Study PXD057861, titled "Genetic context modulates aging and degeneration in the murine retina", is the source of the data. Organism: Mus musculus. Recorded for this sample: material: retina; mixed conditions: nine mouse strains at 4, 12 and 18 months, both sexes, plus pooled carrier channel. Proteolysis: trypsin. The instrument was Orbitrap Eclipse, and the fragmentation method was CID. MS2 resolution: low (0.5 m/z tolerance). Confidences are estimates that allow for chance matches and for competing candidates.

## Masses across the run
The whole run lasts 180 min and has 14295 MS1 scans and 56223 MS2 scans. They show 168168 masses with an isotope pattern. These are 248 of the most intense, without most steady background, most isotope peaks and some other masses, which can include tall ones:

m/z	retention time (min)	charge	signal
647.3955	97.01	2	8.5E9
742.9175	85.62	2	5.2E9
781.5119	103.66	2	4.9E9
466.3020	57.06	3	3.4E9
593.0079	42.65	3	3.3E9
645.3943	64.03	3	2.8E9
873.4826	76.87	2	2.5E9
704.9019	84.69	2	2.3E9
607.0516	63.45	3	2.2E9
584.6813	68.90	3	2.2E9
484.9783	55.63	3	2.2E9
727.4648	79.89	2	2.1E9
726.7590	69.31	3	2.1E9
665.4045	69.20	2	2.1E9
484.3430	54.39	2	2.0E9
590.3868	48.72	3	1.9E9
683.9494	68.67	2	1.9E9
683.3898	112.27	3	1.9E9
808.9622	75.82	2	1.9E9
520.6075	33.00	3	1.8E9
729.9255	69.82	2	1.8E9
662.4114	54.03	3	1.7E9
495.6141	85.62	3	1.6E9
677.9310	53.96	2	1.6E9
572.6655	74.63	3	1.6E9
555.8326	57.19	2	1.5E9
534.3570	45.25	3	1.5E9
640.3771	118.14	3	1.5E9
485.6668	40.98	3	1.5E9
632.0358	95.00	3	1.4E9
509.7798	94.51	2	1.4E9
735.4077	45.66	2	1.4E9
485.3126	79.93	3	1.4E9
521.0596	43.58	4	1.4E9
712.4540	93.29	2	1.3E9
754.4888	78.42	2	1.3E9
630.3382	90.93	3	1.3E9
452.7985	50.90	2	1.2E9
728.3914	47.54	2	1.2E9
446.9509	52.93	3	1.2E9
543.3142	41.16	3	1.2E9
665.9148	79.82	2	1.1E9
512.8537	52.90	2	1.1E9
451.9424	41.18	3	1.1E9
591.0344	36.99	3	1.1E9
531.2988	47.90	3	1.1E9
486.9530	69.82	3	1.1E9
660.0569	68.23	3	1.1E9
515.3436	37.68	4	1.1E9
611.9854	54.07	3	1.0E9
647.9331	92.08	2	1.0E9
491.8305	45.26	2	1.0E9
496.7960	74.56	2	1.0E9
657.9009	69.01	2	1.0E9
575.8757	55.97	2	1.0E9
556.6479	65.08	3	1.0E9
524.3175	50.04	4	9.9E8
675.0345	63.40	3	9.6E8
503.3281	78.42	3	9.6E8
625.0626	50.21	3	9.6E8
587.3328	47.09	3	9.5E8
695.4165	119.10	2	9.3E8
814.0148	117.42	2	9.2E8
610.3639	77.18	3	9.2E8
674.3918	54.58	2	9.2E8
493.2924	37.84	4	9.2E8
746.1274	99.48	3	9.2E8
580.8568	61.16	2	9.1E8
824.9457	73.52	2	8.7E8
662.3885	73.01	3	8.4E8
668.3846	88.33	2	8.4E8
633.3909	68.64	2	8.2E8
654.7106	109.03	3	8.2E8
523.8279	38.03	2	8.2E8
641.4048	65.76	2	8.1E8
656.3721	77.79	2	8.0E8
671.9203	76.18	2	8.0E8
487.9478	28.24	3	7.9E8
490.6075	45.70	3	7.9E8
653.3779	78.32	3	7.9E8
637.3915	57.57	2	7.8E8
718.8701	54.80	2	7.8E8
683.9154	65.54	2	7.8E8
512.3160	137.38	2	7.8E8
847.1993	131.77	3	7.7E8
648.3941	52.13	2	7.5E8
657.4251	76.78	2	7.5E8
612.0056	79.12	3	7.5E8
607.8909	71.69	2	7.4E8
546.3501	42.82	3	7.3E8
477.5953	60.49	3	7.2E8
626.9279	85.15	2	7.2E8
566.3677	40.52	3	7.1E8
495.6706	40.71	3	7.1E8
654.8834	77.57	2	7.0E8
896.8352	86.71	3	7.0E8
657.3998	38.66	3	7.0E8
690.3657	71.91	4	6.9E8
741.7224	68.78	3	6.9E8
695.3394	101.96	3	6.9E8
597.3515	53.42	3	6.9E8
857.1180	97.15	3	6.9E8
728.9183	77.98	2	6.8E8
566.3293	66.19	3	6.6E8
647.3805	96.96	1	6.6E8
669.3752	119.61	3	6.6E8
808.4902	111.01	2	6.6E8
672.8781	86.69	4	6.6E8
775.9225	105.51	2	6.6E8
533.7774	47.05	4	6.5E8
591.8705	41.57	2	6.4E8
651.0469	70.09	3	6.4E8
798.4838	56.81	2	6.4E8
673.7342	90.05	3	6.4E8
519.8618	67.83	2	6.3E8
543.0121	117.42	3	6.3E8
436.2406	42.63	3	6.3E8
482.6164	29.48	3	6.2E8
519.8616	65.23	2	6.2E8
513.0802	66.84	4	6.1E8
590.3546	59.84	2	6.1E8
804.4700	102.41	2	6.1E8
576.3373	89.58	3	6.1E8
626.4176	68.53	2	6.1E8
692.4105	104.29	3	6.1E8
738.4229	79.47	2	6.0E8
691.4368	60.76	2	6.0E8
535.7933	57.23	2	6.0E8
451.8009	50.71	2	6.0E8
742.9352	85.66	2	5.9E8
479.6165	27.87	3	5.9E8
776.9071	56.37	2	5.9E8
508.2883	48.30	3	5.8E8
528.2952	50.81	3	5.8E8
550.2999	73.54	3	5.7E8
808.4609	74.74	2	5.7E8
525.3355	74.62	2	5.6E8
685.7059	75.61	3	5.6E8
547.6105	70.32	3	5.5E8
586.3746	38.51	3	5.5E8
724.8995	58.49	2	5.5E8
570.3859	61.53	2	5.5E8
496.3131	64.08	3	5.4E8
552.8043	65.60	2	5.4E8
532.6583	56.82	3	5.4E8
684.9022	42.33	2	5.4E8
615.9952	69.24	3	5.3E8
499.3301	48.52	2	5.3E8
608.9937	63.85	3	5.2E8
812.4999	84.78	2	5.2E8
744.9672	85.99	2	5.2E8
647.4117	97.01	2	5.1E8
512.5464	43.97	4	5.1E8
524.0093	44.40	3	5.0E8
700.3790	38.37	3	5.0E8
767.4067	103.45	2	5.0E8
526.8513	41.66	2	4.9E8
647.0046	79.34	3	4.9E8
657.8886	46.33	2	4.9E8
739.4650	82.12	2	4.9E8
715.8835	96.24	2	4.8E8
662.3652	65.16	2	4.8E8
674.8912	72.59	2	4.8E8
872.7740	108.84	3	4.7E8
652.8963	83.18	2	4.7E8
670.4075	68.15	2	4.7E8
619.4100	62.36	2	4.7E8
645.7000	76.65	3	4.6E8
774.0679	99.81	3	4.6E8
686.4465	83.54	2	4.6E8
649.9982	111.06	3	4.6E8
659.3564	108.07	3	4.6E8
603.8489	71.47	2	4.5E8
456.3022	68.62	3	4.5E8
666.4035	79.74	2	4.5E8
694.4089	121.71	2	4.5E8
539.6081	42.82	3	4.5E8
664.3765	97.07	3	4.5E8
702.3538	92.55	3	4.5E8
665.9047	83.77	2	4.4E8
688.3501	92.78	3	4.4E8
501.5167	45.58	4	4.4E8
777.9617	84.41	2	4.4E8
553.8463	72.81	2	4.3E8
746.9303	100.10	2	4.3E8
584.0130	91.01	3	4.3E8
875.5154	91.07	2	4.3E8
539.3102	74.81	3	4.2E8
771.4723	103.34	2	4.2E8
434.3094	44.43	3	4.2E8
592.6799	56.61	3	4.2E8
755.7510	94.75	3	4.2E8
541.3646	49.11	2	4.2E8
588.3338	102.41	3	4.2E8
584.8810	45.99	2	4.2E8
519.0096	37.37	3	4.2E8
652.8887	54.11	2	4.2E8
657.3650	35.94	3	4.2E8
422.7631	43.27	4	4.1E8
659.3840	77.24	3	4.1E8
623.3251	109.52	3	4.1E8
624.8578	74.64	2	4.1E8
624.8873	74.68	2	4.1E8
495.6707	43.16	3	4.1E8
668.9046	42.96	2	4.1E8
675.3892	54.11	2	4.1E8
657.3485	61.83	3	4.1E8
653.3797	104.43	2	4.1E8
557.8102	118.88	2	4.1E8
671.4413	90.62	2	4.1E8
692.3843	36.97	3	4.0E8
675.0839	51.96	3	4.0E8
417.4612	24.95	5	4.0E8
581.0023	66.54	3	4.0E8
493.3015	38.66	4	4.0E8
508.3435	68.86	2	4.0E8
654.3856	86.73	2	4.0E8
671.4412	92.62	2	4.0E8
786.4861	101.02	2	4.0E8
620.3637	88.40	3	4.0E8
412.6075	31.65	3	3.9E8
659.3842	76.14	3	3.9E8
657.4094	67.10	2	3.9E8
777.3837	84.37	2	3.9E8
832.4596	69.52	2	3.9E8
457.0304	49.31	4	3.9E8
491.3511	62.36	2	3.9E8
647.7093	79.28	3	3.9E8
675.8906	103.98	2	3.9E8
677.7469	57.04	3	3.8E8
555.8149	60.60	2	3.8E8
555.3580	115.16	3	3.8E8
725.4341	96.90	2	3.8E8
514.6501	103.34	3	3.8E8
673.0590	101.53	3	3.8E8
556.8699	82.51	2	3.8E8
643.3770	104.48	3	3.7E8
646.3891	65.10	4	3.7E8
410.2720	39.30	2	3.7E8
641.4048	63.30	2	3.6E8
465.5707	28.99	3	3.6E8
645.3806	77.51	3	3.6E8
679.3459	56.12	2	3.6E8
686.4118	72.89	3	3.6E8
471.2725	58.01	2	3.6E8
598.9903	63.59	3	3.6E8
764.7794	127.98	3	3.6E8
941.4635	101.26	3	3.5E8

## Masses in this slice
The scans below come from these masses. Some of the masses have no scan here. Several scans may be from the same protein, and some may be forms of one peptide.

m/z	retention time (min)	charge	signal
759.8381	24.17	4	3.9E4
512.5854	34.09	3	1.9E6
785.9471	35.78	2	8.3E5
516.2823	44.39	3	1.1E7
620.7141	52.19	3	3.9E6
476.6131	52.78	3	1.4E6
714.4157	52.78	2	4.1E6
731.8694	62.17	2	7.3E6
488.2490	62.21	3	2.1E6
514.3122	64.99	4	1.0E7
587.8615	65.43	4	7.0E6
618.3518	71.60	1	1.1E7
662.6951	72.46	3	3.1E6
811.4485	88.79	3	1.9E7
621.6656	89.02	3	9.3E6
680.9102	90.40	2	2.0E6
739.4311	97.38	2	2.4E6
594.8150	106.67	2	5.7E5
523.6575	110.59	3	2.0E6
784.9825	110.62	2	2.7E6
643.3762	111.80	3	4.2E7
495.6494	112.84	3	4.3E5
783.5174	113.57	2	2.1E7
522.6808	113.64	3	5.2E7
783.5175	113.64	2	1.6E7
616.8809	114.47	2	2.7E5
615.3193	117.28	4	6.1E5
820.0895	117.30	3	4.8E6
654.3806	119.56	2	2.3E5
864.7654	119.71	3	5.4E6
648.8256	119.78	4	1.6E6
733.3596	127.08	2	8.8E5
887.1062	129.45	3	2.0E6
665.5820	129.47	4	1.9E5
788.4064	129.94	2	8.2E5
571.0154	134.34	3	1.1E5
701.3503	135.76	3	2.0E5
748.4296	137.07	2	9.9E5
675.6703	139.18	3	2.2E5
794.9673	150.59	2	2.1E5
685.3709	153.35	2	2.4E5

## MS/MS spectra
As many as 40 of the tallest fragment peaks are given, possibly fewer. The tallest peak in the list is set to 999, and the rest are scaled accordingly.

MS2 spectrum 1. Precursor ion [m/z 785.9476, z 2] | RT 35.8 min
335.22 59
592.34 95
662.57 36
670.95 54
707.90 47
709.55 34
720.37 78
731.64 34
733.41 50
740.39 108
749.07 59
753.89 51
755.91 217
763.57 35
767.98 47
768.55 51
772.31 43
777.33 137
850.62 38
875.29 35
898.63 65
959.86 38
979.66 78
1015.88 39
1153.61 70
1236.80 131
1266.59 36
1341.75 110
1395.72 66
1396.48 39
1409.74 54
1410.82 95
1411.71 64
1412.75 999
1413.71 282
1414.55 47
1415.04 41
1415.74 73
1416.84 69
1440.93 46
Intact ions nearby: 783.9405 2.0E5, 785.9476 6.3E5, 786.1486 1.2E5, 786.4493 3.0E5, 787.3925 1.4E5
Proposed peptides:
1. (tmtpro)-LK(tmtpro)EQEC(cam)R, fairly high, 90%
From: V-type proton ATPase subunit d 1 (Atp6v0d1, P51863)
Ions assigned: p-18^2+ 777.33; b5 1236.80; y4 592.34; b3 979.66; y6 1153.61; y2 335.22; b2 850.62

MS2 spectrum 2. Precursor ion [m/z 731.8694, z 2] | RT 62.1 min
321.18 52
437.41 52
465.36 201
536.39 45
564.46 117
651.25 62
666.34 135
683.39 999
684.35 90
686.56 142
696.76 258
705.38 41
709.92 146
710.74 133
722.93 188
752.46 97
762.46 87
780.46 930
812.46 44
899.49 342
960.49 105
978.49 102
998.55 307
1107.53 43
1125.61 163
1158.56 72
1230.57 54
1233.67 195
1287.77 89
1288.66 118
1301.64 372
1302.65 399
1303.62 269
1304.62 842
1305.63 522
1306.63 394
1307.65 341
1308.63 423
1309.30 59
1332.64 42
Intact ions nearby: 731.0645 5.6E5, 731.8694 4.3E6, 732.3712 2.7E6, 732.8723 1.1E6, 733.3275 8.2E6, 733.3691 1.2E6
Proposed peptides:
1. (tmtpro)-C(cam)VSEPTFYR, high, 99%
From: Uncharacterized protein KIAA0513 (Kiaa0513, Q8R0A7)
Ions assigned: y5 683.39; b4 780.46; y7 899.49; y8 998.55; b1 465.36; p-18^2+ 722.93; b7 1125.61; y5-17 666.34; b8 1288.66; b2 564.46; b6-18 960.49; b6 978.49; a4 752.46; y5 M+1 684.35; b4-18 762.46; b3 651.25; y2-17 321.18; a1 437.41; a2 536.39; y6 812.46; b7-18 1107.53

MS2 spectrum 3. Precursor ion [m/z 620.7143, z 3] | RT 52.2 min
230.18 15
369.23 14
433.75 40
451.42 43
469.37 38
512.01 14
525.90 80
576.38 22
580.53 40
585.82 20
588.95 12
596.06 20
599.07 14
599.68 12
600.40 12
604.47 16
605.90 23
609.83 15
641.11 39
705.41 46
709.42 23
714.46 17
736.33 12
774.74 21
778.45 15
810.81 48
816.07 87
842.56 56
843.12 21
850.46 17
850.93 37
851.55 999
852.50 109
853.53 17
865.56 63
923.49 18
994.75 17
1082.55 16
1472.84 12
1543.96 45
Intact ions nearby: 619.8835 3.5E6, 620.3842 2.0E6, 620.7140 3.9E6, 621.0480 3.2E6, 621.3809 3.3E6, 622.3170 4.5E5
Proposed peptides:
1. (tmtpro)-K(tmtpro)EALTEEK(tmtpro), high, 99%
From: Ubiquitin-like modifier-activating enzyme 1 (Uba1, Q02053)
Ions assigned: b4^2+ 525.90; y4 810.81; b7^2+ 705.41; y1 451.42; b2^2+ 433.75; y2 580.53; b6^2+ 641.11; b3^2+ 469.37; y3 709.42; b5^2+ 576.38; y6 994.75

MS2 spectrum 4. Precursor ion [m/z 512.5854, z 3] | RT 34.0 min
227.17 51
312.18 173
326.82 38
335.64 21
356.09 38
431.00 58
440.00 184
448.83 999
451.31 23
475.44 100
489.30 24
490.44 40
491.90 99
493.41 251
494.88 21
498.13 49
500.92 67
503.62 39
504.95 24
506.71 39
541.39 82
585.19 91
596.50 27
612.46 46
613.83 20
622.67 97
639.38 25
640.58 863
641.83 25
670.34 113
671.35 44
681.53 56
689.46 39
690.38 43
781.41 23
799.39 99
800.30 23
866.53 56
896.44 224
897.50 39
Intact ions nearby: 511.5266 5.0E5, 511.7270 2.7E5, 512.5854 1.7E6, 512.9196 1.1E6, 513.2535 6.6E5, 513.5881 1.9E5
Proposed peptides:
1. (tmtpro)-STFPEENDHR, high, 99%
From: ABC-type organic anion transporter ABCA8A (Abca8a, Q8K442)
Ions assigned: y7^2+ 448.83; b3 640.58; b2 493.41; y7 896.44; y7-18^2+ 440.00; y2 312.18; y5 670.34; y6 799.39; y4 541.39; b5 866.53; b9^2+ 681.53; a3 612.46; y5 M+1 671.35; y7 M+1 897.50; b6-18^2+ 489.30; y6-18 781.41; y6 M+1 800.30; y5^2+ 335.64

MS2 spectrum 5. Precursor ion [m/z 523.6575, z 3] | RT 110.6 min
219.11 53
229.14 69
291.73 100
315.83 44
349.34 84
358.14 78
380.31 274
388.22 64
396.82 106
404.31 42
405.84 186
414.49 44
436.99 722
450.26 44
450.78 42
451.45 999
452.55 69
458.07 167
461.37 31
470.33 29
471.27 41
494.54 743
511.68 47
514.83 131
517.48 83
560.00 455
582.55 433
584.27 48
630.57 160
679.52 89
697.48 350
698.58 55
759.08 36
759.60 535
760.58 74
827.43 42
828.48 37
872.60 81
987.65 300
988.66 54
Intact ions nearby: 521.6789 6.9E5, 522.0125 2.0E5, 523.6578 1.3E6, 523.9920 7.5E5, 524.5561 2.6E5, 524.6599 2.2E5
Proposed peptides:
1. (tmtpro)-VLLELDMK(tmtpro), high, 99%
From: ABC-type organic anion transporter ABCA8A (Abca8a, Q8K442)
Ions assigned: y1 451.45; b6^2+ 494.54; b5^2+ 436.99; b4 759.60; b7^2+ 560.00; y2 582.55; y3 697.48; b6 987.65; b4^2+ 380.31; y4^2+ 405.84; b3 630.57; y4-18^2+ 396.82; y2^2+ 291.73; y3-18 679.52; y3^2+ 349.34; b2 517.48; b5 872.60; b4 M+1 760.58; y1 M+1 452.55; y3 M+1 698.58; b6 M+1 988.66; b1 404.31; y5-18^2+ 461.37; y5^2+ 470.33

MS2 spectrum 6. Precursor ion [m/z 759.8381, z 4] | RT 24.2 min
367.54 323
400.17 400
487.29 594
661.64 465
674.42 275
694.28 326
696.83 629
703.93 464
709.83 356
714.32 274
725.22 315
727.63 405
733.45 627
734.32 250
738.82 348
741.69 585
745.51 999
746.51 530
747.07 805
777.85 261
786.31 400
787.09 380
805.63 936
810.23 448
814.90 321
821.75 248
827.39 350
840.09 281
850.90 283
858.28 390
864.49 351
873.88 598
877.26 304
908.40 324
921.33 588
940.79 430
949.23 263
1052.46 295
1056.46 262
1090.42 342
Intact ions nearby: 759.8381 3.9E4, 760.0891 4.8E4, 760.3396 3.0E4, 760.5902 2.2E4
Proposed peptides:
1. (tmtpro)-GGGGNSSSSGSGSGSGSGSPSTGSSGSSSSPGAR, fairly high, 90%
From: Aspartyl/asparaginyl beta-hydroxylase (Asph, Q8BSY0)
Ions assigned: y9 or y19^2+ 805.63; y17^2+ 733.45; y5 487.29; y22^2+ 921.33; y7 or y15^2+ 661.64; y4 400.17; b17^2+ 786.31; b8 908.40; b18^2+ 814.90; b10 1052.46; y20-18^2+ 840.09; b7 821.75

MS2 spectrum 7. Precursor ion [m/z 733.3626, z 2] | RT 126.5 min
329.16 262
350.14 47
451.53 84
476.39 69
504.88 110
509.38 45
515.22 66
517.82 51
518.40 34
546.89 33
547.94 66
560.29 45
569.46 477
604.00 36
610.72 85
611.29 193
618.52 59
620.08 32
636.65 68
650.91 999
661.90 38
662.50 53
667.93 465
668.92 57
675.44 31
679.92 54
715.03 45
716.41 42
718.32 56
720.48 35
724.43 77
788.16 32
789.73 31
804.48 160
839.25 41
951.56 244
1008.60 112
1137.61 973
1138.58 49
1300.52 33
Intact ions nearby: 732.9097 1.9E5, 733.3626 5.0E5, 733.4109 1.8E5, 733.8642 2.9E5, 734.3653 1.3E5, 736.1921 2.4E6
Proposed peptides:
1. (tmtpro)-LEQEFGEYF, high, 99%
From: Disks large homolog 2 (Dlg2, Q91XM9) (or a close relative)
Ions assigned: b7 1137.61; y2 329.16; b5 951.56; b4 804.48; b6 1008.60; p-18^2+ 724.43; y4 515.22; b7 M+1 1138.58; b3 675.44

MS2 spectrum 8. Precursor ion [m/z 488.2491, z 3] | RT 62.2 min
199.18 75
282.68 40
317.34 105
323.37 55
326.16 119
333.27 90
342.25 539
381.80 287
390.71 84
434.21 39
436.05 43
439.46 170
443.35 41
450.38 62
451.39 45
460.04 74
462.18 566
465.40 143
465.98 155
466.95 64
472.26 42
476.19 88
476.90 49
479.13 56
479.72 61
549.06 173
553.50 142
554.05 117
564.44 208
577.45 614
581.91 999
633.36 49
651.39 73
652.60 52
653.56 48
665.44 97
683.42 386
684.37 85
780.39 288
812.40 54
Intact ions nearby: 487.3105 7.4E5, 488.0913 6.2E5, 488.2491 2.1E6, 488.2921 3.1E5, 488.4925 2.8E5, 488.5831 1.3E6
The same neutral mass as scan 2, in a different charge state and at about the same time. Recurring here: that scan's b1, b2, b3, b4, y5 and y6.
Proposed peptides:
1. (tmtpro)-C(cam)VSEPTFYR, high, 99%
From: Uncharacterized protein KIAA0513 (Kiaa0513, Q8R0A7)
Ions assigned: y5^2+ 342.25; y5 683.42; b4 780.39; b4-18^2+ 381.80; b2 564.44; b5^2+ 439.46; b1 465.40; y5-18 665.44; y5-18^2+ 333.27; y5 M+1 684.37; b4^2+ 390.71; b3 651.39; y7^2+ 450.38; y6 812.40; b3-18 633.36

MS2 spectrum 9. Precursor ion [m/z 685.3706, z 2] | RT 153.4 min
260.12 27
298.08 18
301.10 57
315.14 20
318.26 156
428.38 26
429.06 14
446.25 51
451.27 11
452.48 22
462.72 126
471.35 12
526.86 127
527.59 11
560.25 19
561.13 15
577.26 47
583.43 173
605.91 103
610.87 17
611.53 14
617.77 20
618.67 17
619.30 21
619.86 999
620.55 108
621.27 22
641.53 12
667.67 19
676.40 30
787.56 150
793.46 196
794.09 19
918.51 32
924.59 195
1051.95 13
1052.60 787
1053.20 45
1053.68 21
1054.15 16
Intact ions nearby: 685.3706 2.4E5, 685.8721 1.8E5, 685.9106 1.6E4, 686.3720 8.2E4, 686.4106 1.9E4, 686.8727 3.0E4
Proposed peptides:
1. (tmtpro)-FMPIMQWL, high, 99%
From: Ubiquitin-like modifier-activating enzyme 1 (Uba1, Q02053)
Ions assigned: b6 1052.60; b4 793.46; b5 924.59; b2 583.43; y2 318.26; y6 787.56; y3 446.25; y4 577.26; y7 918.51; p-18^2+ 676.40; y3-18 428.38; b1 452.48

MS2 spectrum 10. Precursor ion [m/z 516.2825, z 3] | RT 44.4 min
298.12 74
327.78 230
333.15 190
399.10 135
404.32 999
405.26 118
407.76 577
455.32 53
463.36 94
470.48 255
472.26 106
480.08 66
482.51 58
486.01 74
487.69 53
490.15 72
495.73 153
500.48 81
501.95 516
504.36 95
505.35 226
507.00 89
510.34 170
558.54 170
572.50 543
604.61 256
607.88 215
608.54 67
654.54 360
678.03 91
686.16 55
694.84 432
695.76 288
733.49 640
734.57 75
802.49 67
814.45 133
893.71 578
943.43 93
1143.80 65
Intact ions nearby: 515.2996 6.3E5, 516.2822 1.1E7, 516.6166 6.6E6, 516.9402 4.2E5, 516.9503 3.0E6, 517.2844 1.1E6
Proposed peptides:
1. (tmtpro)-VTVEC(cam)HIAGTR, high, 99%
From: Sodium/potassium-transporting ATPase subunit beta-3 (Atp1b3, P97370)
Ions assigned: y4 or b1 404.32; b4 733.49; b5 893.71; y7^2+ 407.76; y10^2+ or b7^2+ 572.50; y6 654.54; b3 604.61; y6^2+ 327.78; b2 505.35; b8^2+ 607.88; y3 333.15; p-18^3+ 510.34; y7 814.45; y8^2+ 472.26; y8-18^2+ 463.36; y8 943.43; b10-18^2+ 678.03; b6-18^2+ 507.00; b4 M+1 734.57

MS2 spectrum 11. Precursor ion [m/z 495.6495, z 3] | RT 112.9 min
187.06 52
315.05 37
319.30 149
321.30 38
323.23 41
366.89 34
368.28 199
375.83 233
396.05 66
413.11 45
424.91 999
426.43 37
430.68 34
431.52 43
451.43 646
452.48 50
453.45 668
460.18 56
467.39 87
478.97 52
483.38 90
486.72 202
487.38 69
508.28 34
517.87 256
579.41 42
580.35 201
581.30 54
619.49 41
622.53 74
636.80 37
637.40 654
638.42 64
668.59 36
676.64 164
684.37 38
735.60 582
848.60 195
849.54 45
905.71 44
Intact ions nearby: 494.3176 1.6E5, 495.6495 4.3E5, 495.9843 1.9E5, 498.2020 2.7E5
Proposed peptides:
1. (tmtpro)-LGFLLGEK(tmtpro), fairly high, 95%
From: Protein TANC2 (Tanc2, A2A690)
Ions assigned: b5^2+ 424.91; b6^2+ 453.45; y3 637.40; y1 451.43; b4 735.60; b7^2+ 517.87; y4^2+ 375.83; y2 580.35; b4^2+ 368.28; b5 848.60; y3^2+ 319.30; b3 622.53; y3 M+1 638.42; y2 M+1 581.30; y1 M+1 452.48; b5 M+1 849.54; b6 905.71; y3-18 619.49

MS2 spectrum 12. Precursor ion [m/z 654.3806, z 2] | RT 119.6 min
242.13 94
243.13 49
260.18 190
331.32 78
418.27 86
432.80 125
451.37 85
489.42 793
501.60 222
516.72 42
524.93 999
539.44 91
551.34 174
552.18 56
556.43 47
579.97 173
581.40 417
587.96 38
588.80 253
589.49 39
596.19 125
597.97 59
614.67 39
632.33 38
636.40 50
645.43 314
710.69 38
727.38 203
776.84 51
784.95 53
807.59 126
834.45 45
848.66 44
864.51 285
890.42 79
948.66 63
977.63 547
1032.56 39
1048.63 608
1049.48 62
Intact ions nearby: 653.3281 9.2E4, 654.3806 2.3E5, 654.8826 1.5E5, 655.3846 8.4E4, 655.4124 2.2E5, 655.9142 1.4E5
Proposed peptides:
1. (tmtpro)-LYPEGLAQL, high, 99%
From: V-type proton ATPase subunit d 1 (Atp6v0d1, P51863)
Ions assigned: b7 1048.63; b6 977.63; b2 581.40; p-18^2+ 645.43; b5 864.51; y7 727.38; y2 260.18; b4 807.59; y2-18 242.13; b1 418.27; y8 890.42; y3 331.32; b7 M+1 1049.48

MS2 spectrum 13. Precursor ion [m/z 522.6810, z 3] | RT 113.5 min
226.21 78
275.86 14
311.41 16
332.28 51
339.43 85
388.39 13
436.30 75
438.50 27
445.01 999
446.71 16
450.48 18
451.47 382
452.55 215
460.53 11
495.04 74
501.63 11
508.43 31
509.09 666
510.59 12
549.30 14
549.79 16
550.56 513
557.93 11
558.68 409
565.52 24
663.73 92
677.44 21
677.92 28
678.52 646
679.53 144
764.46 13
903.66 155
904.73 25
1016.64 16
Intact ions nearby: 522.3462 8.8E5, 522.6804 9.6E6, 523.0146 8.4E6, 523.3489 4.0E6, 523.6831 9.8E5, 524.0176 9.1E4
Proposed peptides:
1. (tmtpro)-FIIPQIVK(tmtpro), high, 99%
From: L-lactate dehydrogenase B chain (Ldhb, P16125)
Ions assigned: y5^2+ 445.01; b6^2+ 509.09; b3 678.52; y2 550.56; b7^2+ 558.68; y1 451.47; b5 903.66; b3 M+1 679.53; y3 663.73; y1^2+ 226.21; y3^2+ 332.28; b5 M+1 904.73; b2 565.52

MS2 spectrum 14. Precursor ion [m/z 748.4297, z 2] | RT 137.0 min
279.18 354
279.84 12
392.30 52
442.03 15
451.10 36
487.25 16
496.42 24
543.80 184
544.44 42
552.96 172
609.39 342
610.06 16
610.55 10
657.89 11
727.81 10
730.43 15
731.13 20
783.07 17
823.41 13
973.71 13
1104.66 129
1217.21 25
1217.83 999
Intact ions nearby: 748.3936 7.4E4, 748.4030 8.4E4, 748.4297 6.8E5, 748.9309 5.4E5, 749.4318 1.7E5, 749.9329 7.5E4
Proposed peptides:
1. (tmtpro)-ALQLC(cam)TLLPY, fairly high, 90%
From: Diacylglycerol kinase epsilon (Dgke, Q9R1C6)
Ions assigned: b8 1217.83; y2 279.18; b7 1104.66; y3 392.30

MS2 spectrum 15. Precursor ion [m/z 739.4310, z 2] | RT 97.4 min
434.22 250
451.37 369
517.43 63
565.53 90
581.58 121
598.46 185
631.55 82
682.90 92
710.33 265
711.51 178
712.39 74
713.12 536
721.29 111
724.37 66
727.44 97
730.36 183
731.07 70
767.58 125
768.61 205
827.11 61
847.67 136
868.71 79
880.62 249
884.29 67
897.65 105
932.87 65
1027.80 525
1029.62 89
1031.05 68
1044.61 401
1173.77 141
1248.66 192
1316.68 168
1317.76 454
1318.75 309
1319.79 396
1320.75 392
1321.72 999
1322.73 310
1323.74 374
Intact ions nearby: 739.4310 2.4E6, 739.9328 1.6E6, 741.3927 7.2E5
Proposed peptides:
1. (tmtpro)-EFEGLFK(tmtpro), high, 99%
From: Ubiquitin-like modifier-activating enzyme 1 (Uba1, Q02053) (or a close relative)
Ions assigned: b6 1027.80; y6 1044.61; y1 451.37; b3 710.33; b1 434.22; b5 880.62; y4 768.61; y2 598.46; p-18^2+ 730.36; b4 767.58; b2 581.58; y5 897.65

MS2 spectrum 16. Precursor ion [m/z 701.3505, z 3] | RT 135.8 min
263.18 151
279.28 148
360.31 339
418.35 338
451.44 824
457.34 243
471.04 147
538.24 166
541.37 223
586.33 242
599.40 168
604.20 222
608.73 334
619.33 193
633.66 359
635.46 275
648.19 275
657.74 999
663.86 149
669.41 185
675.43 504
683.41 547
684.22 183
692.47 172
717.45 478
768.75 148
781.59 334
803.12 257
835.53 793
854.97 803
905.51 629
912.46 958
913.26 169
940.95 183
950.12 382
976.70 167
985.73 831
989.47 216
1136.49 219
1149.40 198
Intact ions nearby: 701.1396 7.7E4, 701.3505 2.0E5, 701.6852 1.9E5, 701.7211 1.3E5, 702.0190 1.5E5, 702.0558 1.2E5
Proposed peptides:
1. (tmtpro)-LTGVC(cam)PQC(cam)NVQFDFL, high, 99%
From: ABC-type organic anion transporter ABCA8A (Abca8a, Q8K442)
Ions assigned: b13^2+ 912.46; b12^2+ 854.97; b5 835.53; b4 675.43; b10^2+ 717.45; b1 418.35; b11^2+ 781.59; y4 541.37; y5 669.41; y2 279.28

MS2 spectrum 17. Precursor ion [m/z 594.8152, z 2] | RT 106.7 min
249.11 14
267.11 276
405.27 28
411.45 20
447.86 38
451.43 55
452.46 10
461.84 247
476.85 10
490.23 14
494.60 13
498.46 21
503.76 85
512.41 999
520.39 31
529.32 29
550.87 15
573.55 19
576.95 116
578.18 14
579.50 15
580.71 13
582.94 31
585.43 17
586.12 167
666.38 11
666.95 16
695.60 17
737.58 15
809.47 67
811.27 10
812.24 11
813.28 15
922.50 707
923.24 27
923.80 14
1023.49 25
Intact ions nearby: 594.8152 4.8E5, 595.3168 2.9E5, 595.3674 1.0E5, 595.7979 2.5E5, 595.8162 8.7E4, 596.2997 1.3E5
Proposed peptides:
1. (tmtpro)-FNENITF, high, 98%
From: Uncharacterized protein KIAA0513 (Kiaa0513, Q8R0A7)
Ions assigned: b5 922.50; y2 267.11; p-18^2+ 586.12; b4 809.47; b6 1023.49

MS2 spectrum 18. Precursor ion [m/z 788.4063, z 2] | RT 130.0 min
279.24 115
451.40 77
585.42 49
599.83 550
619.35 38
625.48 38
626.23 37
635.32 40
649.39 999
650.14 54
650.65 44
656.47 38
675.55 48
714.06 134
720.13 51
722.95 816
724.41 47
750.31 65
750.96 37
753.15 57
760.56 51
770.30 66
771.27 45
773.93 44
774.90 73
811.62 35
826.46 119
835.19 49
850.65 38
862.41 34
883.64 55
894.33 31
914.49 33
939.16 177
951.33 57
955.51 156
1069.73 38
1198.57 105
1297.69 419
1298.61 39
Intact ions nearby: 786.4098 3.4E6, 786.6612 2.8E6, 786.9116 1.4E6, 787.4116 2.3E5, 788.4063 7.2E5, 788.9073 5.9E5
Proposed peptides:
1. (tmtpro)-GMYGIENEVFL, high, 99%
From: L-lactate dehydrogenase B chain (Ldhb, P16125)
Ions assigned: b9 1297.69; b6 955.51; b5 826.46; y2 279.24; b8 1198.57; y6 750.31; b9 M+1 1298.61; b3 656.47

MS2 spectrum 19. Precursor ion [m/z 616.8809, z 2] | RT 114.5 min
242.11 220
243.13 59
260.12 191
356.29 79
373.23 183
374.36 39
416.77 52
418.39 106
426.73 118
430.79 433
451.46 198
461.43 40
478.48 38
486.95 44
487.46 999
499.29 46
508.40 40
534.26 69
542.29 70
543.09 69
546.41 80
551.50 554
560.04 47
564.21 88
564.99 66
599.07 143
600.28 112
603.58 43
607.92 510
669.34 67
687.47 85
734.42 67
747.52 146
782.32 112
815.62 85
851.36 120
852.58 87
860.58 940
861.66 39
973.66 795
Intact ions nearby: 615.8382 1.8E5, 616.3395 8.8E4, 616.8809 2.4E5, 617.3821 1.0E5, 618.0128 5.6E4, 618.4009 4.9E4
Proposed peptides:
1. (tmtpro)-IQGSGILQL, high, 99%
From: Rap1 GTPase-GDP dissociation stimulator 1 (Rap1gds1, E9Q912)
Ions assigned: b6 860.58; b7 973.66; p-18^2+ 607.92; y2-18 242.11; y2 260.12; y3 373.23; b5 747.52; b1 418.39; y8 815.62; y7 687.47; b2 546.41; y3-17 356.29; b3 603.58; y3 M+1 374.36; b6 M+1 861.66

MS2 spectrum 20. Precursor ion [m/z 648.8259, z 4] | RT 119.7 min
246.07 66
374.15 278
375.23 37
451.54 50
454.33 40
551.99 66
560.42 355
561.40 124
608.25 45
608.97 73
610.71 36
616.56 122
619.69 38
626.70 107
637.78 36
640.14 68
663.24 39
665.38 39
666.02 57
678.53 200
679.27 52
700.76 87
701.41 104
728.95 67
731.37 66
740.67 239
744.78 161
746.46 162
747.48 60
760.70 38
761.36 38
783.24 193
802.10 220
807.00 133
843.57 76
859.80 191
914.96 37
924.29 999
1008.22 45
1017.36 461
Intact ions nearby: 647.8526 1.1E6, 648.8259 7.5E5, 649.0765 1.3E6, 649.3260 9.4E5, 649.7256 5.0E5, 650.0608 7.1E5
Proposed peptides:
1. (tmtpro)-YGDILHVINASDDEWWQAR, high, 99%
From: Disks large homolog 2 (Dlg2, Q91XM9) (or a close relative)
Ions assigned: b14^2+ 924.29; b15^2+ 1017.36; y4 560.42; y3 374.15; b12^2+ 802.10; b13^2+ 859.80; y5 746.46; b11^2+ 744.78; y4 M+1 561.40; b10^2+ 700.76; b3 640.14; y2 246.07; b7^2+ 551.99; y5 M+1 747.48; b9^2+ 665.38; y3 M+1 375.23; b14-18^2+ 914.96

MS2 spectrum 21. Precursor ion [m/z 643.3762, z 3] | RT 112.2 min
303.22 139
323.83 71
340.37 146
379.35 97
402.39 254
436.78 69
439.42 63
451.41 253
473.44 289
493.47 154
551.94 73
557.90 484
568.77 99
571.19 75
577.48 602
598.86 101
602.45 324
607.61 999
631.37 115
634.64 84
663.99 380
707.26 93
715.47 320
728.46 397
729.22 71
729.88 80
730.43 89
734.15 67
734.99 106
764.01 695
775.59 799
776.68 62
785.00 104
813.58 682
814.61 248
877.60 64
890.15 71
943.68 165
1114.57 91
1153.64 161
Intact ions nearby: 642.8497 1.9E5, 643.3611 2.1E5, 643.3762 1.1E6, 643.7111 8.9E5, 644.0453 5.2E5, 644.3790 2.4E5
Proposed peptides:
1. (tmtpro)-LAGTQPLEVLEAVQR, high, 99%
From: Ubiquitin-like modifier-activating enzyme 1 (Uba1, Q02053)
Ions assigned: b9^2+ 607.61; b5 775.59; b12^2+ 764.01; b13^2+ 813.58; y10^2+ 577.48; b8^2+ 557.90; b11^2+ 728.46; b10^2+ 663.99; y5 602.45; y6 715.47; y4 473.44; y3 402.39; y8 943.68; y10 1153.64; b7^2+ 493.47; y2 303.22; b14^2+ 877.60; b5 M+1 776.68

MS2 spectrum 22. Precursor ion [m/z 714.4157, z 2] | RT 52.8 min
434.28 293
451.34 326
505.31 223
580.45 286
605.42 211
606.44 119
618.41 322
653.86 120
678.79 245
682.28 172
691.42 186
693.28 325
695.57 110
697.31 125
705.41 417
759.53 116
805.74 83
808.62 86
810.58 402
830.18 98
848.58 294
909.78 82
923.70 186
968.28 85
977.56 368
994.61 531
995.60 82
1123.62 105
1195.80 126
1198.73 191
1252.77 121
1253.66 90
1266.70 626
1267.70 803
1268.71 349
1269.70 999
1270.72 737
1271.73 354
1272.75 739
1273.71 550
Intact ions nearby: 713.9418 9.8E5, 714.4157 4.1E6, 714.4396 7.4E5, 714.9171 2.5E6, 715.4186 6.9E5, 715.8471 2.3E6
Relative to scan 3, the neutral mass is about 432.30 Da lighter. Recurring here: that scan's y1, y2, y4 and y6.
Proposed peptides:
1. (tmtpro)-EALTEEK(tmtpro), fairly high, 95%
From: Ubiquitin-like modifier-activating enzyme 1 (Uba1, Q02053)
Ions assigned: y6 994.61; p-18^2+ 705.41; y4 810.58; b6 977.56; y1 451.34; b3 618.41; b5 848.58; b1 434.28; y2 580.45; b2 505.31; y5 923.70; y3-18 691.42; y6 M+1 995.60

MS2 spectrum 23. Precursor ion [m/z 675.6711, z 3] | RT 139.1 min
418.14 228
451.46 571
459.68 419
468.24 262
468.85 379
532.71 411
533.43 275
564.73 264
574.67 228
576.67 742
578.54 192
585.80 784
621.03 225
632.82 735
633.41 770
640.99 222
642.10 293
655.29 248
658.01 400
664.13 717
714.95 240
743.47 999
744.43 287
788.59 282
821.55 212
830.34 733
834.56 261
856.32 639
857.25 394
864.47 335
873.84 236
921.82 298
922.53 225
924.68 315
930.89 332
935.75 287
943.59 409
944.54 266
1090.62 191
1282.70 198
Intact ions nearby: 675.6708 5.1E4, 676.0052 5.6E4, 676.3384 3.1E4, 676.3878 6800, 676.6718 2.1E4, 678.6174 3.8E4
Proposed peptides:
1. (tmtpro)-VLGPYTFSIC(cam)DTSNF, high, 99%
From: Ubiquitin-like modifier-activating enzyme 1 (Uba1, Q02053)
Ions assigned: y6 743.47; b8^2+ 585.80; b8-18^2+ 576.67; b12^2+ 830.34; y7 856.32; y8 943.59; y7 M+1 857.25; b14^2+ 930.89; b14-18^2+ 921.82; b9^2+ 642.10; b6 935.75; y6 M+1 744.43; y8 M+1 944.54; y4 468.24; b5 834.56; b13^2+ 873.84; b3 574.67; b5^2+ 418.14; b9 1282.70; y9 1090.62

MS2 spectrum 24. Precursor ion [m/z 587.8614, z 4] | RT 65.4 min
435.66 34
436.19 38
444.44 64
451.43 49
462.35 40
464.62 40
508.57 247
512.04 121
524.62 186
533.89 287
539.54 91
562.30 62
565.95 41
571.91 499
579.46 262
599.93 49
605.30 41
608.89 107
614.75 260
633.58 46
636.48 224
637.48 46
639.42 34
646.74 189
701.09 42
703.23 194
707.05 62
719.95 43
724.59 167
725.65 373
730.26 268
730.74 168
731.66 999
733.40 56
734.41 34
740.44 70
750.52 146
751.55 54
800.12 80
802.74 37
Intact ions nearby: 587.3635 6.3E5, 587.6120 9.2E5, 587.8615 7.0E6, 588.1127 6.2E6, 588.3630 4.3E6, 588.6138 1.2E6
Proposed peptides:
1. (tmtpro)-K(tmtpro)GEVVGLLGHNGAGK(tmtpro), high, 99%
From: ABC-type organic anion transporter ABCA8A (Abca8a, Q8K442)
Ions assigned: b9^2+ 731.66; b11^3+ 571.91; b10^3+ 533.89; y3 579.46; y10^2+ or b13^3+ 614.75; y2 508.57; y4 636.48; b8^2+ 703.23; b7^2+ 646.74; y5 750.52; b4^2+ 512.04; b10^2+ 800.12; y5 M+1 751.55; y1 451.43; y4 M+1 637.48

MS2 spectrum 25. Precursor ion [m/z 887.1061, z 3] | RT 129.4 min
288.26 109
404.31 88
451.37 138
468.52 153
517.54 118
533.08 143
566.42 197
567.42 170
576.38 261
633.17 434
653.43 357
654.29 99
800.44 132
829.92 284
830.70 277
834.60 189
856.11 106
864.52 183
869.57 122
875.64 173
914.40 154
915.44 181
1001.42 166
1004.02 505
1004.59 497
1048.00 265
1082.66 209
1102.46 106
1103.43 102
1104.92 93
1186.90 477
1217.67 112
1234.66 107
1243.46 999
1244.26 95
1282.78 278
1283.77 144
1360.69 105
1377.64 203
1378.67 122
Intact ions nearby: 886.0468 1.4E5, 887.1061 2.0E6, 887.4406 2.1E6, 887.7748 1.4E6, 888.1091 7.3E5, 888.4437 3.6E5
Relative to scan 23, this peptide measures about 634.30 Da heavier. The peaks in common include scan 23's b5, b9 and b12^2+. Moved by the same mass: scan 23's y4 to 1102.46 (y9 here), y6 to 1377.64 (y11 here).
Proposed peptides:
1. (tmtpro)-VLGPYTFSIC(cam)DTSNFSDYIR, high, 99%
From: Ubiquitin-like modifier-activating enzyme 1 (Uba1, Q02053)
Ions assigned: b19^2+ 1243.46; b15^2+ 1004.02; b18^2+ 1186.90; y5 653.43; b12^2+ 829.92; b9 1282.78; b16^2+ 1048.00; b7 1082.66; y11 1377.64; y4 566.42; b5 834.60; b13-18^2+ 864.52; y8 1001.42; y7 914.40; b6^2+ 468.52; b9 M+1 1283.77; y3 451.37; y6 800.44; y11 M+1 1378.67; b2 517.54; y10 1217.67; y2 288.26; y9 1102.46; y5 M+1 654.29; b1 404.31

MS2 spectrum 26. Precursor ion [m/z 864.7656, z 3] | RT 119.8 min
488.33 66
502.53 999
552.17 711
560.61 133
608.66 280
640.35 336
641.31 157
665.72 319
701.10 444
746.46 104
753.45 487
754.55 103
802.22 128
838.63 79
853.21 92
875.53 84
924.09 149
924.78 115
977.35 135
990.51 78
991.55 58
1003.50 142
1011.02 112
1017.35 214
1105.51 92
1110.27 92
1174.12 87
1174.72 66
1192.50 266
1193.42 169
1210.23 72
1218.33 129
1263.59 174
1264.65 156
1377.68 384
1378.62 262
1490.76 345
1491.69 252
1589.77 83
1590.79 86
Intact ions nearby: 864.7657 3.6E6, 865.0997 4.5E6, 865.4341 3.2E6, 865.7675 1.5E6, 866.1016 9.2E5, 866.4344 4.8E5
Same neutral mass as scan 20, in a different charge state and at about the same time. The peaks in common include that scan's b3, b7^2+, b9^2+, b10^2+, b12^2+, b14^2+, b15^2+ and y5.
Proposed peptides:
1. (tmtpro)-YGDILHVINASDDEWWQAR, high, 99%
From: Disks large homolog 2 (Dlg2, Q91XM9) (or a close relative)
Ions assigned: b6^2+ 502.53; b7^2+ 552.17; b4 753.45; b10^2+ 701.10; y11 1377.68; y12 1490.76; b3 640.35; b9^2+ 665.72; b8^2+ 608.66; y9 1192.50; y11 M+1 1378.62; y12 M+1 1491.69; b15^2+ 1017.35; y10 1263.59; y9 M+1 1193.42; b3 M+1 641.31; y10 M+1 1264.65; b14^2+ 924.09; b6 1003.50; y16^2+ 977.35; b12^2+ 802.22; y5 746.46; b4 M+1 754.55; b16^2+ 1110.27; y8 1105.51; b17^2+ 1174.12; y13 M+1 1590.79; y6 875.53; y13 1589.77; a5 838.63; y7 990.51; y7 M+1 991.55

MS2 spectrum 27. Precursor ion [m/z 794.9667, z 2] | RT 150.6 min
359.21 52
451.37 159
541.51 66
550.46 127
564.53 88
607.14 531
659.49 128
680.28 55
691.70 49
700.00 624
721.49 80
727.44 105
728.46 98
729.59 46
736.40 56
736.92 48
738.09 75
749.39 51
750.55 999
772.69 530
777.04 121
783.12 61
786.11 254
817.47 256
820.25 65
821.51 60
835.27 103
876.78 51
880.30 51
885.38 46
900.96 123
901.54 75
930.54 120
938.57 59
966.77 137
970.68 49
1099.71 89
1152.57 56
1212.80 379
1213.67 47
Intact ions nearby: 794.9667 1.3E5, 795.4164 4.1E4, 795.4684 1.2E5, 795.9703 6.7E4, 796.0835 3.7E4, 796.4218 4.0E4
Proposed peptides:
1. (tmtpro)-AGLILPTELWTA, high, 99%
From: Neurexin-3 (Nrxn3, Q6P9K9)
Ions assigned: b5 772.69; b9 1212.80; y7 817.47; p-18^2+ 786.11; b4 659.49; y8 930.54; b8 1099.71; y3-18 359.21; b7 970.68

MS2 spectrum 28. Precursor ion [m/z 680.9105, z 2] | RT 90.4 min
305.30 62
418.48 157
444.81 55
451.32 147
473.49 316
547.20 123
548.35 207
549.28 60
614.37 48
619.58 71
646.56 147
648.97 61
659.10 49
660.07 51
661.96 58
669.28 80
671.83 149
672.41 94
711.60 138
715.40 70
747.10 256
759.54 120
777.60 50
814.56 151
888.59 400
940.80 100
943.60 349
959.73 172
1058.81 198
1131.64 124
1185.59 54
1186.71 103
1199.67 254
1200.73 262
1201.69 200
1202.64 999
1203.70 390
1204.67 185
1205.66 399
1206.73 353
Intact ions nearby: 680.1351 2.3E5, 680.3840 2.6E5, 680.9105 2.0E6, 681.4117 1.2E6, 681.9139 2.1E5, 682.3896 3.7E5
Compared with scan 21, this peptide measures about 567.30 Da lighter. Recurring here: that scan's y4, y6 and y8.
Proposed peptides:
1. (tmtpro)-LEVLEAVQR, high, 99%
From: Ubiquitin-like modifier-activating enzyme 1 (Uba1, Q02053)
Ions assigned: b5 888.59; y8 943.60; y4 473.49; b7 1058.81; b6 959.73; b1 418.48; y7 814.56; p-18^2+ 671.83; b3 646.56; b2 547.20; b4 759.54; b8 1186.71; y6 715.40

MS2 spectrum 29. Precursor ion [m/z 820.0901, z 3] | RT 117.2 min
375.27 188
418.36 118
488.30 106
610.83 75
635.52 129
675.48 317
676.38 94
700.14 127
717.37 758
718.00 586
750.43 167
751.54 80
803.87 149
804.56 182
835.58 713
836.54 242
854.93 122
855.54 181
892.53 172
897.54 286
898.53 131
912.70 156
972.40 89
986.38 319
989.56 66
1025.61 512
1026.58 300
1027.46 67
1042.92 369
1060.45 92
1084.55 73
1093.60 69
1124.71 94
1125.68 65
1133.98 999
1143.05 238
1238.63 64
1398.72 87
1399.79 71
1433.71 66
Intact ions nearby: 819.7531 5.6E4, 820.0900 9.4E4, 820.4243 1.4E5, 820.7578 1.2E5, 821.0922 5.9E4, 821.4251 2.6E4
Against scan 16, the neutral mass is about 356.22 Da heavier. Recurring here: that scan's b1, b4, b5, b10^2+, b12^2+ and b13^2+. Moved by the same mass: scan 16's y2 to 635.52 (y5 here), y4 to 897.54 (y7 here), y5 to 1025.61 (y8 here).
Proposed peptides:
1. (tmtpro)-LTGVC(cam)PQC(cam)NVQFDFLTVR, high, 99%
From: ABC-type organic anion transporter ABCA8A (Abca8a, Q8K442)
Ions assigned: b10^2+ 717.37; b5 835.58; y8 1025.61; b15^2+ 1042.92; b14^2+ 986.38; b4 675.48; y8 M+1 1026.58; y7 897.54; b5 M+1 836.54; b17^2+ 1143.05; y3 375.27; y14^2+ 892.53; y6 750.43; b13^2+ 912.70; y7 M+1 898.53; y5 635.52; y11^2+ 700.14; b12^2+ 854.93; b1 418.36; y4 488.30; b4 M+1 676.38; y9 1124.71; y11 1398.72; y6 M+1 751.54; y11 M+1 1399.79; b10 1433.71; y9 M+1 1125.68; y10 1238.63

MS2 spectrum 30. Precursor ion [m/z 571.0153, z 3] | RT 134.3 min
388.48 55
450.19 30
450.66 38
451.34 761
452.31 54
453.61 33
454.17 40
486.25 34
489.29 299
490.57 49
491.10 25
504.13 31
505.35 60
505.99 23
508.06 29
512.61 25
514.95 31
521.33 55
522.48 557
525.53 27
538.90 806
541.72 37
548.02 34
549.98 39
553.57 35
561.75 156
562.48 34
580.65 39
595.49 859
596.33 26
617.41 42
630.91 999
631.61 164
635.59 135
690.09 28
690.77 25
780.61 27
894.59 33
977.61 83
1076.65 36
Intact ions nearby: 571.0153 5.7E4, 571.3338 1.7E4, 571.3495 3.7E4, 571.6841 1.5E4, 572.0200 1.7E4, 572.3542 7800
Proposed peptides:
1. (tmtpro)-MEDILAVLAK(tmtpro), fairly high, 90%
From: ATP-dependent DNA helicase DDX31 (Ddx31, Q6NZQ2)
Ions assigned: b9^2+ 630.91; b8^2+ 595.49; b7^2+ 538.90; y1 451.34; y2 522.48; b6^2+ 489.29; y3 635.59; b6 977.61; y2-17 505.35; y1 M+1 452.31; b7 1076.65

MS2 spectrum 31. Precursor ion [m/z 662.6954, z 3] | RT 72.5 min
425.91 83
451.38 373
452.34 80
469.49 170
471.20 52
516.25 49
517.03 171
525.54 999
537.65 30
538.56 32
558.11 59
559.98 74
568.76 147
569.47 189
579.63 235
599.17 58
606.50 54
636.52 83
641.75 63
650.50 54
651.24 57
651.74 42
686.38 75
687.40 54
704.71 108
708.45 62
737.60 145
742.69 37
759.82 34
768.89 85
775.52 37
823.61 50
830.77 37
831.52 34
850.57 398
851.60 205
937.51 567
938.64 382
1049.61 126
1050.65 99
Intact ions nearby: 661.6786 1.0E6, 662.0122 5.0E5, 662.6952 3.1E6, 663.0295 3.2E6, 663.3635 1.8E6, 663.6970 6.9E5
Proposed peptides:
1. (tmtpro)-TVTMISPEDEQK(tmtpro), high, 99%
From: Uncharacterized protein KIAA0513 (Kiaa0513, Q8R0A7)
Ions assigned: y6^2+ 525.54; b6 937.51; b5 850.57; b6 M+1 938.64; y1 451.38; y2 579.63; b5 M+1 851.60; b6^2+ 469.49; y7^2+ 568.76; b4 737.60; y6 1049.61; b10^2+ 704.71; y6 M+1 1050.65; b5^2+ 425.91; y1 M+1 452.34; y7-18^2+ 559.98; y3 708.45; b3 606.50; y4 823.61

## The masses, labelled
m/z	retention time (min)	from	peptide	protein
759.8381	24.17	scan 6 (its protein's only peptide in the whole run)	(tmtpro)-GGGGNSSSSGSGSGSGSGSPSTGSSGSSSSPGAR	Asph (rests on one peptide)
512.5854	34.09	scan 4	(tmtpro)-STFPEENDHR	Abca8a
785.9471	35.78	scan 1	(tmtpro)-LK(tmtpro)EQEC(cam)R	Atp6v0d1
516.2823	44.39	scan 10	(tmtpro)-VTVEC(cam)HIAGTR	Atp1b3
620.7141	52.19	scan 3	(tmtpro)-K(tmtpro)EALTEEK(tmtpro)	Uba1
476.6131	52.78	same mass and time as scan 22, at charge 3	(tmtpro)-EALTEEK(tmtpro)	Uba1
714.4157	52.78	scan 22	(tmtpro)-EALTEEK(tmtpro)	Uba1
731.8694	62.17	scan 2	(tmtpro)-C(cam)VSEPTFYR	Kiaa0513
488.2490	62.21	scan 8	(tmtpro)-C(cam)VSEPTFYR	Kiaa0513
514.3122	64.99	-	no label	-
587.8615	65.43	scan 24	(tmtpro)-K(tmtpro)GEVVGLLGHNGAGK(tmtpro)	Abca8a
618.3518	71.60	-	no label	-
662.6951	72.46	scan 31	(tmtpro)-TVTMISPEDEQK(tmtpro)	Kiaa0513
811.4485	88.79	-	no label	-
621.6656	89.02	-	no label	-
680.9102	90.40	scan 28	(tmtpro)-LEVLEAVQR	Uba1
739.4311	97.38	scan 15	(tmtpro)-EFEGLFK(tmtpro)	Uba1 (or a close relative)
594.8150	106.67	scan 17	(tmtpro)-FNENITF	Kiaa0513
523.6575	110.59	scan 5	(tmtpro)-VLLELDMK(tmtpro)	Abca8a
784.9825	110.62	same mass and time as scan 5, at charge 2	(tmtpro)-VLLELDMK(tmtpro)	Abca8a
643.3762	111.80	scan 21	(tmtpro)-LAGTQPLEVLEAVQR	Uba1
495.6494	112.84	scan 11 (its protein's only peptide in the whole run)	(tmtpro)-LGFLLGEK(tmtpro)	Tanc2 (rests on one peptide)
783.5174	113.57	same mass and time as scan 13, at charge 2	(tmtpro)-FIIPQIVK(tmtpro)	Ldhb
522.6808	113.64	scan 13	(tmtpro)-FIIPQIVK(tmtpro)	Ldhb
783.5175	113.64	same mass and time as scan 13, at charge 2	(tmtpro)-FIIPQIVK(tmtpro)	Ldhb
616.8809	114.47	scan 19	(tmtpro)-IQGSGILQL	Rap1gds1
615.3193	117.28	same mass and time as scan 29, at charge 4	(tmtpro)-LTGVC(cam)PQC(cam)NVQFDFLTVR	Abca8a
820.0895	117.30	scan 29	(tmtpro)-LTGVC(cam)PQC(cam)NVQFDFLTVR	Abca8a
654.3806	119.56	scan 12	(tmtpro)-LYPEGLAQL	Atp6v0d1
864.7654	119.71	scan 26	(tmtpro)-YGDILHVINASDDEWWQAR	Dlg2 (or a close relative)
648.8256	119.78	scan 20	(tmtpro)-YGDILHVINASDDEWWQAR	Dlg2 (or a close relative)
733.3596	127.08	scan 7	(tmtpro)-LEQEFGEYF	Dlg2 (or a close relative)
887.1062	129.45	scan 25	(tmtpro)-VLGPYTFSIC(cam)DTSNFSDYIR	Uba1
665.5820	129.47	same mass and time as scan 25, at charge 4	(tmtpro)-VLGPYTFSIC(cam)DTSNFSDYIR	Uba1
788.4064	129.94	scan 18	(tmtpro)-GMYGIENEVFL	Ldhb
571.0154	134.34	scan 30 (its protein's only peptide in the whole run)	(tmtpro)-MEDILAVLAK(tmtpro)	Ddx31 (rests on one peptide)
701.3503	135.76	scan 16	(tmtpro)-LTGVC(cam)PQC(cam)NVQFDFL	Abca8a
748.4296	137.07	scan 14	(tmtpro)-ALQLC(cam)TLLPY	Dgke
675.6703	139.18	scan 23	(tmtpro)-VLGPYTFSIC(cam)DTSNF	Uba1
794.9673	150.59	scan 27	(tmtpro)-AGLILPTELWTA	Nrxn3
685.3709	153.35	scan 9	(tmtpro)-FMPIMQWL	Uba1

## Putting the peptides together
- Scans 1 and 12: 2 peptides of V-type proton ATPase subunit d 1 (Atp6v0d1, P51863). These scans cover residues 247-255 and 321-327 of its 351 residues.
- Scans 2, 8, 17 and 31: 3 peptides of Uncharacterized protein KIAA0513 (Kiaa0513, Q8R0A7). These scans cover residues 149-157, 270-281 and 350-356 of its 407 residues.
- Scans 3, 9, 15, 21, 22, 23, 25 and 28: 8 peptides of Ubiquitin-like modifier-activating enzyme 1 (Uba1, Q02053). These scans cover residues 269-288, 417-424, 436-443, 651-657 and 679-693 of its 1058 residues. 1 of the peptides could also come from a close relative.
- Scans 4, 5, 16, 24 and 29: 5 peptides of ABC-type organic anion transporter ABCA8A (Abca8a, Q8K442). These scans cover residues 557-574, 598-605, 1006-1015 and 1314-1328 of its 1620 residues.
- Scans 7, 20 and 26: 2 peptides of Disks large homolog 2 (Dlg2, Q91XM9). These scans cover residues 564-582 and 808-816 of its 852 residues. Each could also come from a close relative.
- Scans 13 and 18: 2 peptides of L-lactate dehydrogenase B chain (Ldhb, P16125). These scans cover residues 120-127 and 280-290 of its 334 residues.